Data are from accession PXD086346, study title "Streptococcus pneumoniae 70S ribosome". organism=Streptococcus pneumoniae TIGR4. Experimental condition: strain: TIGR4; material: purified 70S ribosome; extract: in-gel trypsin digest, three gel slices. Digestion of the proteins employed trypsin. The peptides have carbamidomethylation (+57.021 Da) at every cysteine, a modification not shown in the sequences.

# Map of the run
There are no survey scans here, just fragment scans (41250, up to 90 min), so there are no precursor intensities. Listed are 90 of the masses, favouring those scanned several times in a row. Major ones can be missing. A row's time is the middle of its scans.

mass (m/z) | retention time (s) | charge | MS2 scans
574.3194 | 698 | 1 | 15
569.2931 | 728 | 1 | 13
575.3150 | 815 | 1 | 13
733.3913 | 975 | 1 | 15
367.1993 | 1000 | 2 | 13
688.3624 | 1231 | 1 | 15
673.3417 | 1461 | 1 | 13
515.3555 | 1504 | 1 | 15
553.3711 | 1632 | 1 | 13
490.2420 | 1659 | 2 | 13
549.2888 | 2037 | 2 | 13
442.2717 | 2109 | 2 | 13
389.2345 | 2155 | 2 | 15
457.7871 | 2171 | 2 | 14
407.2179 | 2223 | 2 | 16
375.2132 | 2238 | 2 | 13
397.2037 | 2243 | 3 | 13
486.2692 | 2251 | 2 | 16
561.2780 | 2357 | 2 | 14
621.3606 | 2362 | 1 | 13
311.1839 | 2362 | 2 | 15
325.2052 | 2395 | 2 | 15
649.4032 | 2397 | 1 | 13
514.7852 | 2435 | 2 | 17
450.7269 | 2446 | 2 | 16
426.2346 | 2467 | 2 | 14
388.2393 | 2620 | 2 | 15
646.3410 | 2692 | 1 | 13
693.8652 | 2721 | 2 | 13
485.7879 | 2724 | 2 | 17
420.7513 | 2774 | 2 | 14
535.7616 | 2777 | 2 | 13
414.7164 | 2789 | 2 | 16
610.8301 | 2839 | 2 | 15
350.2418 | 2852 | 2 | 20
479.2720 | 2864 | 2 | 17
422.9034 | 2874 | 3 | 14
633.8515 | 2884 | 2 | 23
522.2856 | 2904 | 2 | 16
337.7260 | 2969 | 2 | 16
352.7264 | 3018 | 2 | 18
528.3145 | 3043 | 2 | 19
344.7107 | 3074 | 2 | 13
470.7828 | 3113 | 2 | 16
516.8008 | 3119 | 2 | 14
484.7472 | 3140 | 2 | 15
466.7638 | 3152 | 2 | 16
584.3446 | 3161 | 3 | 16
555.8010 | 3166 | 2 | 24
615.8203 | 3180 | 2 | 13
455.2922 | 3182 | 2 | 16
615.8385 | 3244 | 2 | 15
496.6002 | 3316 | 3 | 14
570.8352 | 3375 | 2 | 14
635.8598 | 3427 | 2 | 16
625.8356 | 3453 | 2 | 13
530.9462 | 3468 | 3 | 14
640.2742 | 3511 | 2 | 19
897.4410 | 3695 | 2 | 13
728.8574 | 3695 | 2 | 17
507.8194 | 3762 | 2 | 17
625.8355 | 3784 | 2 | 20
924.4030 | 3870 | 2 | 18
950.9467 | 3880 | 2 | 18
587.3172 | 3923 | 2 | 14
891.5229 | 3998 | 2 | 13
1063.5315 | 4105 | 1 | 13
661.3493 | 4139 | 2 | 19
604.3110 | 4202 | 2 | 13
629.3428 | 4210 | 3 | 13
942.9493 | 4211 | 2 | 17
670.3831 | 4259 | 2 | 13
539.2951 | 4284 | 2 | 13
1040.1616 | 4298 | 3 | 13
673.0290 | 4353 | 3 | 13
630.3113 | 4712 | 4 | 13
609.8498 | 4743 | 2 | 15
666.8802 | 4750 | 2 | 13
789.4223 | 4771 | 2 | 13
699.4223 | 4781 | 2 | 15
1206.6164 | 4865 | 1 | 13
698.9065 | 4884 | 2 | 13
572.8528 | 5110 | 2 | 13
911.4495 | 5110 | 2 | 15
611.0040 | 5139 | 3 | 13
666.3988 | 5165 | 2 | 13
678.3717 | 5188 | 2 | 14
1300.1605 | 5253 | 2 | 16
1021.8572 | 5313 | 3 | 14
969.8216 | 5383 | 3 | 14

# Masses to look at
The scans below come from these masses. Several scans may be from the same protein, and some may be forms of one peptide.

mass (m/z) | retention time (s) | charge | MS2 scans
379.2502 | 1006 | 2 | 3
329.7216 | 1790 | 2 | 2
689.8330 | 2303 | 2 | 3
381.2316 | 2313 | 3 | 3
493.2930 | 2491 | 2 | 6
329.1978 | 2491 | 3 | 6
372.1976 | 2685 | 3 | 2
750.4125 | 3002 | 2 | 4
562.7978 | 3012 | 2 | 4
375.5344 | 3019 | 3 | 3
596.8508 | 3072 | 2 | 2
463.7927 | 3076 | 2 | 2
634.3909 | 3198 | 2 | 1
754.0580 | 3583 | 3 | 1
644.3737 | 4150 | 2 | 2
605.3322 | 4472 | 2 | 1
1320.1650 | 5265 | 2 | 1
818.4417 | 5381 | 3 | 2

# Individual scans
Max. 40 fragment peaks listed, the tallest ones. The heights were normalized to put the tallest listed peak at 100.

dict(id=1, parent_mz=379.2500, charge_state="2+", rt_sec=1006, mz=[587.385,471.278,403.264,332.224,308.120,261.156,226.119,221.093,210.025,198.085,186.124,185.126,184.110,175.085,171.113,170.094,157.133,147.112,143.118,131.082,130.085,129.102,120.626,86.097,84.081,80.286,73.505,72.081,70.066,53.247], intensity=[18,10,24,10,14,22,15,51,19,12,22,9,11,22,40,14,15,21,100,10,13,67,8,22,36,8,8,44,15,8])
Interpreted peaks: 72.08 (imm. V); 84.08 (imm. K-NH3); 86.10 (imm. L/I); 129.10 (y1-H2O+); 130.09 (y1-NH3+); 143.12 (a2+); 147.11 (y1+); 157.13 (AI-CO internal); 171.11 (b2+); 185.13 (AI internal); 186.12 (GK internal); 332.22 (y3+); 403.26 (y4+); 587.39 (y6+)
What it could be:
1) AVAIAGKK 0.95
Protein: Small ribosomal subunit protein uS13 (rpsM, P66392)

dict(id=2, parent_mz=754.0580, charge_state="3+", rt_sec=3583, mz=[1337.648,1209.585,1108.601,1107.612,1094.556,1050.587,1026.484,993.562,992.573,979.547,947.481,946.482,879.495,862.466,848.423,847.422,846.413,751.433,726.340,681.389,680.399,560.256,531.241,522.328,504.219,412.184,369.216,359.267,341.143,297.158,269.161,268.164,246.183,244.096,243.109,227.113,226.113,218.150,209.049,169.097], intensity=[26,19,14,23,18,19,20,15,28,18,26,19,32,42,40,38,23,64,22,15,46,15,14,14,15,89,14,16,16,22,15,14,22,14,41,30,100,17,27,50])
Interpreted peaks: 243.11 (b2+); 246.18 (y2+); 268.16 (PGL internal); 359.27 (y3+); 369.22 (PGLT internal); 522.33 (y4+); 680.40 (y6+); 751.43 (y7+); 862.47 (y8-NH3+); 879.50 (y8+); 992.57 (y9+); 1107.61 (y10+)
What it could be:
1) NQGDKPGLTNQDLQAGTYLVK 0.90
Protein: Capsular polysaccharide biosynthesis protein CpsC (cpsC, Q97SJ6)

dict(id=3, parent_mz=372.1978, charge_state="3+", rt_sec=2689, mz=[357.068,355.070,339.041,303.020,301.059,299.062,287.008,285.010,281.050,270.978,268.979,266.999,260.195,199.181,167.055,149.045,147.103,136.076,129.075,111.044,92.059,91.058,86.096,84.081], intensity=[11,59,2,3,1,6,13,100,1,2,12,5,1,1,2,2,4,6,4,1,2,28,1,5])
Interpreted peaks: no ion series assigned
What it could be: unknown

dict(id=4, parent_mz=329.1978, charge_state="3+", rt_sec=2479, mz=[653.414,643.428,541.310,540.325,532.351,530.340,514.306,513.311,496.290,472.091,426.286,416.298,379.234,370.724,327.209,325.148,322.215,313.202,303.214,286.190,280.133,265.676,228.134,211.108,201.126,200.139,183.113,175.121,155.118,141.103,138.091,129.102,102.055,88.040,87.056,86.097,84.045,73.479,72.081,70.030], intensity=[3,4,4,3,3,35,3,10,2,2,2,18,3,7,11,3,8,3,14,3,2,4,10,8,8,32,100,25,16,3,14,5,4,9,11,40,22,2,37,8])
Interpreted peaks: 72.08 (imm. V); 84.05 (imm. E-H2O); 86.10 (imm. L/I); 87.06 (imm. N); 102.06 (a1+); 175.12 (y1+); 200.14 (y3-NH3++); 201.13 (a2+); 211.11 (b2-H2O+); 228.13 (NL internal); 265.68 (y4++); 286.19 (y2-NH3+); 303.21 (y2+); 322.22 (y5++); 325.15 (b3-H2O+); 370.72 (y6-NH3++); 379.23 (y6++); 416.30 (y3+); 513.31 (y4-NH3+); 530.34 (y4+); 643.43 (y5+)
What it could be:
1) EVNLNIKR 0.99
Protein: Small ribosomal subunit protein uS13 (rpsM, P66392)

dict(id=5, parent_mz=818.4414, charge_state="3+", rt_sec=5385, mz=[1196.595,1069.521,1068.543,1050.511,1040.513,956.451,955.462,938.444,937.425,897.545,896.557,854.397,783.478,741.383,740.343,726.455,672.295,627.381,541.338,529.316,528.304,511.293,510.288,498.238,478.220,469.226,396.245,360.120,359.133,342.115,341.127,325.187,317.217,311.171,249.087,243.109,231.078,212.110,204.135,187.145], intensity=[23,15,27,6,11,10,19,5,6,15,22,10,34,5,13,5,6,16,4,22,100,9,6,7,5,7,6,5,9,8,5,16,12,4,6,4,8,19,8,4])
Interpreted peaks: 204.14 (y2+); 311.17 (VPN internal); 317.22 (y3+); 325.19 (PNL internal); 469.23 (b8-H2O++); 478.22 (b8++); 498.24 (b4+); 511.29 (y5-NH3+); 528.30 (y5+); 627.38 (y6+); 726.46 (y7+); 740.34 (b6+); 783.48 (y8+); 854.40 (b7+); 896.56 (y9+); 937.43 (b8-H2O+); 955.46 (b8+); 1050.51 (b9-H2O+); 1068.54 (b9+); 1196.60 (b10+)
What it could be:
1) RPEDIENTLQM(ox)TLLGVVPNLGK 0.99
Protein: Capsular polysaccharide biosynthesis protein CpsC (cpsC, Q97SJ6)

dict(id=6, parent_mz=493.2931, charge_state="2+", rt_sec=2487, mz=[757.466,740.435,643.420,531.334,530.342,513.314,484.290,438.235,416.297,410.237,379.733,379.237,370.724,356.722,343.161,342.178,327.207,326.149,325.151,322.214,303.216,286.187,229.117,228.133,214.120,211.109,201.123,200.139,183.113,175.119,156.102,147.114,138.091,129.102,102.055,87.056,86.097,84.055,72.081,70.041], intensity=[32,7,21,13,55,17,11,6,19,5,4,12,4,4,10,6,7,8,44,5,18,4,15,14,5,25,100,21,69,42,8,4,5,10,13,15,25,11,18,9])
The same neutral mass as scan 4, in a different charge state and at about the same time. Recurring here: that scan's y1+, y2+, y3+, y4+, y5+, y5++ and y6++.
Interpreted peaks: 72.08 (imm. V); 86.10 (imm. L/I); 87.06 (imm. N); 102.06 (a1+); 175.12 (y1+); 200.14 (NL-CO internal); 201.12 (a2+); 211.11 (b2-H2O+); 214.12 (VN internal); 228.13 (NL internal); 229.12 (b2+); 286.19 (y2-NH3+); 303.22 (y2+); 322.21 (y5++); 325.15 (b3-H2O+); 342.18 (NLN internal); 343.16 (b3+); 370.72 (y6-NH3++); 379.24 (y6++); 416.30 (y3+); 438.24 (b4-H2O+); 484.29 (parent-H2O++); 513.31 (y4-NH3+); 530.34 (y4+); 643.42 (y5+); 740.44 (y6-NH3+); 757.47 (y6+)
What it could be:
1) EVNLNIKR 0.99
Protein: Small ribosomal subunit protein uS13 (rpsM, P66392)

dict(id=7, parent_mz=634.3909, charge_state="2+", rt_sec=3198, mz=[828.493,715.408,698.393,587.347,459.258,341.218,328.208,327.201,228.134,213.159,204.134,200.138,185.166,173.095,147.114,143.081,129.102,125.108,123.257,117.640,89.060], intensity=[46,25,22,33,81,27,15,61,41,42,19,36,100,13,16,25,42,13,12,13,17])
Interpreted peaks: 129.10 (y1-H2O+); 147.11 (y1+); 185.17 (a2+); 200.14 (IN-CO internal); 204.13 (y2+); 213.16 (b2+); 228.13 (IN internal); 327.20 (b3+); 341.22 (INL internal); 459.26 (y5+); 587.35 (y6+); 698.39 (y7-NH3+); 715.41 (y7+); 828.49 (y8+)
What it could be:
1) VINLLQKPSAGK 0.99
Protein: Methionine import ATP-binding protein MetN (metN, Q97T09)

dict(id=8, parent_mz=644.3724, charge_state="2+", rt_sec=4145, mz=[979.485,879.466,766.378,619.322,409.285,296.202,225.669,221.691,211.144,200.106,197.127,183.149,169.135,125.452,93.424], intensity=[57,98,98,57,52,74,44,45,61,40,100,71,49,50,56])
Interpreted peaks: 169.14 (PV-CO internal); 183.15 (a2+); 197.13 (PV internal); 211.14 (b2+); 409.29 (b4+); 619.32 (y7+); 766.38 (y8+); 879.47 (y9+)
What it could be:
1) LPVVLFTASGGAR 0.90
Protein: Acetyl-coenzyme A carboxylase carboxyl transferase subunit beta (accD, P0CC08)

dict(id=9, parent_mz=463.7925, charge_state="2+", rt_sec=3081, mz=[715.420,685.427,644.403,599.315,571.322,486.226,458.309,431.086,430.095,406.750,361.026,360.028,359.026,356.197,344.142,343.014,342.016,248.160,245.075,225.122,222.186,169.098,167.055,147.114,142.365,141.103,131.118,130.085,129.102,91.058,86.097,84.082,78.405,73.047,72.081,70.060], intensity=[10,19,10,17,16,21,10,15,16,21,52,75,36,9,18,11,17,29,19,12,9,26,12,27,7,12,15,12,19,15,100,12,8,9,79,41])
Interpreted peaks: no ion series assigned
What it could be: none found

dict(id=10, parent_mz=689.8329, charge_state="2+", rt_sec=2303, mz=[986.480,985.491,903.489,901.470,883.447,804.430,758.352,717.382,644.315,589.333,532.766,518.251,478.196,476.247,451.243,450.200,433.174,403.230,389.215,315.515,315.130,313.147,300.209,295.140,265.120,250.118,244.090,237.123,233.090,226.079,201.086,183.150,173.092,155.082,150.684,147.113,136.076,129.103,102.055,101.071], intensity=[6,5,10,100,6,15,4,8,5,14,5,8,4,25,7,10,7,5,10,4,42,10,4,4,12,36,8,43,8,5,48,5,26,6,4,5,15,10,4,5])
Interpreted peaks: 101.07 (imm. Q); 102.06 (imm. E); 129.10 (y1-H2O+); 136.08 (imm. Y); 147.11 (y1+); 173.09 (a2+); 201.09 (b2+); 315.13 (b3+); 389.22 (y4+); 450.20 (a4+); 451.24 (y9++); 476.25 (y5+); 478.20 (b4+); 532.77 (y10++); 589.33 (y6+); 717.38 (y7+); 804.43 (y8+); 883.45 (y9-H2O+); 901.47 (y9+)
What it could be:
1) AENYPSQLSGGQK 0.99
Protein: Methionine import ATP-binding protein MetN (metN, Q97T09)

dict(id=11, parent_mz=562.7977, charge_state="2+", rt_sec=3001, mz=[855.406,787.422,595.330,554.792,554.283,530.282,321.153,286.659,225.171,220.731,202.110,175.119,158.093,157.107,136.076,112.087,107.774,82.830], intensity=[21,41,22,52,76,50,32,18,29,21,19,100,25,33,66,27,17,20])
Interpreted peaks: 112.09 (imm. R-NH3); 136.08 (imm. Y); 158.09 (y1-NH3+); 175.12 (y1+); 321.15 (y2-NH3+); 530.28 (b4+); 554.28 (parent-NH3++); 595.33 (y5+); 787.42 (b7+); 855.41 (y7+)
What it could be:
1) RLMEIGSYR 0.99
Protein: Small ribosomal subunit protein uS13 (rpsM, P66392)

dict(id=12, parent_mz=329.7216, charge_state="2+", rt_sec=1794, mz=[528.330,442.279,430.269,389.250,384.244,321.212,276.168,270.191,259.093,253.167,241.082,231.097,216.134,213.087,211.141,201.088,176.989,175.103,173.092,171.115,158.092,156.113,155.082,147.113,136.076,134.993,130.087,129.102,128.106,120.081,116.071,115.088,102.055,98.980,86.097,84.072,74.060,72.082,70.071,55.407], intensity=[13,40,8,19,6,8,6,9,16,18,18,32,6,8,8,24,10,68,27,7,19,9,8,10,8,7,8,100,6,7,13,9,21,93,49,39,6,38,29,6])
Interpreted peaks: no ion series assigned
What it could be: unassigned

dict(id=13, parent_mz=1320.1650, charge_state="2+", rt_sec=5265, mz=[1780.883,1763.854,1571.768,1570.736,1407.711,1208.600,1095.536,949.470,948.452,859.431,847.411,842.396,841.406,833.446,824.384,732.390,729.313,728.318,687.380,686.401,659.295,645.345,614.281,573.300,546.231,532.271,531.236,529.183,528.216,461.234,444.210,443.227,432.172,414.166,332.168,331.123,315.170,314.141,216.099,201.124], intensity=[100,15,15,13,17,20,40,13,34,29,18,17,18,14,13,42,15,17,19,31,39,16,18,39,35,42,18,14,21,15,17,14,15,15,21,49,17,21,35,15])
Interpreted peaks: 201.12 (b2+); 216.10 (SQ internal); 315.17 (y3-NH3+); 331.12 (SQD internal); 432.17 (SQDT internal); 443.23 (y4-H2O+); 444.21 (y4-NH3+); 461.23 (y4+); 531.24 (b5+); 532.27 (y5+); 573.30 (PIYAQ internal); 614.28 (b6-H2O+); 645.35 (y6+); 728.32 (b7-H2O+); 729.31 (b7-NH3+); 732.39 (y7+); 841.41 (b8-H2O+); 842.40 (b8-NH3+); 847.41 (y8+); 859.43 (b8+); 948.45 (y9+); 1095.54 (y10+); 1208.60 (y11+); 1407.71 (y13+); 1763.85 (y16-NH3+); 1780.88 (y16+)
What it could be:
1) TVSQDTNIPIYAQIFTDSIAEQGK 0.99
Protein: Manganese ABC transporter substrate-binding lipoprotein PsaA (psaA, P0A4G2)

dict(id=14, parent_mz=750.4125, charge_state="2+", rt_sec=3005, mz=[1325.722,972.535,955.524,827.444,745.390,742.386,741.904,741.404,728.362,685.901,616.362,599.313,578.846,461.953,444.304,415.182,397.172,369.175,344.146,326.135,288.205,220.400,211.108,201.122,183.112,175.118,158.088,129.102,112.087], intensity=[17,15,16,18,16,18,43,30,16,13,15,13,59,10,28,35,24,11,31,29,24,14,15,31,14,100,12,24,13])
Interpreted peaks: 112.09 (imm. R-NH3); 175.12 (y1+); 201.12 (a2+); 211.11 (b2-H2O+); 326.14 (b3-H2O+); 344.15 (b3+); 397.17 (b4-H2O+); 415.18 (b4+); 444.30 (y3+); 578.85 (y10++); 616.36 (y5+); 685.90 (y12++); 728.36 (y6-NH3+); 741.40 (parent-H2O++); 741.90 (parent-NH3++); 745.39 (y6+); 827.44 (y7-NH3+); 955.52 (y8-NH3+); 1325.72 (b12+)
What it could be:
1) EVDAIKVEGDLRR 0.99
Protein: Small ribosomal subunit protein uS13 (rpsM, P66392)

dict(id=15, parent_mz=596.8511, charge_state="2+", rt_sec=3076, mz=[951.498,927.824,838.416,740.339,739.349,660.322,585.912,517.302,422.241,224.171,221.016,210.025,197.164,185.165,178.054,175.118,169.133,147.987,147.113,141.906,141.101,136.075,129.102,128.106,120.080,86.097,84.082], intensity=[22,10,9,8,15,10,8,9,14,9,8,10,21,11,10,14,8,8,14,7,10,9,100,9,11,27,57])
Interpreted peaks: 86.10 (imm. L/I); 120.08 (imm. F); 147.11 (y1+); 224.17 (b2-H2O+); 739.35 (y7+); 838.42 (y8+); 951.50 (y9+)
What it could be:
1) KLIVTSEGAFK 0.99
Protein: Manganese ABC transporter substrate-binding lipoprotein PsaA (psaA, P0A4G2)

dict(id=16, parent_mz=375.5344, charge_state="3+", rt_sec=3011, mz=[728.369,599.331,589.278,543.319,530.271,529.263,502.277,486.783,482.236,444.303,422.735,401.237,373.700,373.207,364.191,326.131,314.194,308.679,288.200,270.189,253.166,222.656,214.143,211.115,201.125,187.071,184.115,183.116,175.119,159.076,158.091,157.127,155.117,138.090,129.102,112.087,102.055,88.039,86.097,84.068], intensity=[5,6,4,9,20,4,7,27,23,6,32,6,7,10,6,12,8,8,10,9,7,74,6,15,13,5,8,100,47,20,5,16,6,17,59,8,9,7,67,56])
Interpreted peaks: 86.10 (imm. L/I); 102.06 (imm. E); 112.09 (imm. R-NH3); 158.09 (y1-NH3+); 175.12 (y1+); 253.17 (b2-NH3+); 270.19 (b2+); 401.24 (b3+); 482.24 (y4+); 502.28 (a4+); 530.27 (b4+)
What it could be:
1) RLMEIGSYR 0.99
Protein: Small ribosomal subunit protein uS13 (rpsM, P66392)

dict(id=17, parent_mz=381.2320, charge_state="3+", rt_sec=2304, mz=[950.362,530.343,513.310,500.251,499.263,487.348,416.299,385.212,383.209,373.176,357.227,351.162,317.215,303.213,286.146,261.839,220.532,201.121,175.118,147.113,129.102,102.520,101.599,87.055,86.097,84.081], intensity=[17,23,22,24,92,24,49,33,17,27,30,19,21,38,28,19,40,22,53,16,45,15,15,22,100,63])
Against scan 6, this peptide measures about 156.10 Da heavier. The peaks in common include scan 6's y1+, y2+, y3+ and y4+. Moved by the same mass: that scan's b2+ to 385.21 (b3+ here), b3+ to 499.26 (b4+ here).
Interpreted peaks: 84.08 (imm. K-NH3); 86.10 (imm. L/I); 87.06 (imm. N); 175.12 (y1+); 286.15 (b2+); 303.21 (y2+); 357.23 (a3+); 385.21 (b3+); 416.30 (y3+); 499.26 (b4+); 513.31 (y4-NH3+); 530.34 (y4+)
What it could be:
1) REVNLNIKR 0.99
Protein: Small ribosomal subunit protein uS13 (rpsM, P66392)

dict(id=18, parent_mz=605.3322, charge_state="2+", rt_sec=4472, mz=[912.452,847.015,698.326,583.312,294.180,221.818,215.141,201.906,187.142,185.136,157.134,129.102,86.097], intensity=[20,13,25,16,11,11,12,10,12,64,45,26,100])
Interpreted peaks: 86.10 (imm. L/I); 129.10 (y1-H2O+); 157.13 (a2+); 294.18 (y2+); 698.33 (y6+); 912.45 (y8+)
What it could be:
1) LALTIDMGTFK 0.90
Protein: Acetyl-coenzyme A carboxylase carboxyl transferase subunit beta (accD, P0CC08)

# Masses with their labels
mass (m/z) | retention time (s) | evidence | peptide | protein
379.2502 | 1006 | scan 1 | AVAIAGKK | rpsM
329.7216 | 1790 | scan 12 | unassigned | -
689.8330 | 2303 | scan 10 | AENYPSQLSGGQK | metN
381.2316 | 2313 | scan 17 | REVNLNIKR | rpsM
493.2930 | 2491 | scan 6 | EVNLNIKR | rpsM
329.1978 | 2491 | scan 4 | EVNLNIKR | rpsM
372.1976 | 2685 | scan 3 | unassigned | -
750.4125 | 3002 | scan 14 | EVDAIKVEGDLRR | rpsM
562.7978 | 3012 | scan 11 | RLMEIGSYR | rpsM
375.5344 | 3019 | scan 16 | RLMEIGSYR | rpsM
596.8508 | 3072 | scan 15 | KLIVTSEGAFK | psaA
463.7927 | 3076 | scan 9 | unassigned | -
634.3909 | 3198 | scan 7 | VINLLQKPSAGK | metN
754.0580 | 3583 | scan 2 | NQGDKPGLTNQDLQAGTYLVK | cpsC
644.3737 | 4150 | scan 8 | LPVVLFTASGGAR | accD
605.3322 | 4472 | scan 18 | LALTIDMGTFK | accD
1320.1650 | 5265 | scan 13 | TVSQDTNIPIYAQIFTDSIAEQGK | psaA
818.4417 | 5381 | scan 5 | RPEDIENTLQM(ox)TLLGVVPNLGK | cpsC

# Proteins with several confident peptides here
- Scans 1, 4, 6, 11, 14, 16 and 17: 5 peptides of Small ribosomal subunit protein uS13 (rpsM, P66392). These scans cover residues 59-87 and 113-120 of its 121 residues.
- Scans 2 and 5: 2 peptides of Capsular polysaccharide biosynthesis protein CpsC (cpsC, Q97SJ6). These scans cover residues 60-80 and 207-228 of its 230 residues.
- Scans 7 and 10: 2 peptides of Methionine import ATP-binding protein MetN (metN, Q97T09). These scans cover residues 54-65 and 142-154 of its 353 residues.
- Scans 8 and 18: 2 peptides of Acetyl-coenzyme A carboxylase carboxyl transferase subunit beta (accD, P0CC08). These scans cover residues 70-80 and 160-172 of its 288 residues.
- Scans 13 and 15: 2 peptides of Manganese ABC transporter substrate-binding lipoprotein PsaA (psaA, P0A4G2). These scans cover residues 199-209 and 264-287 of its 309 residues.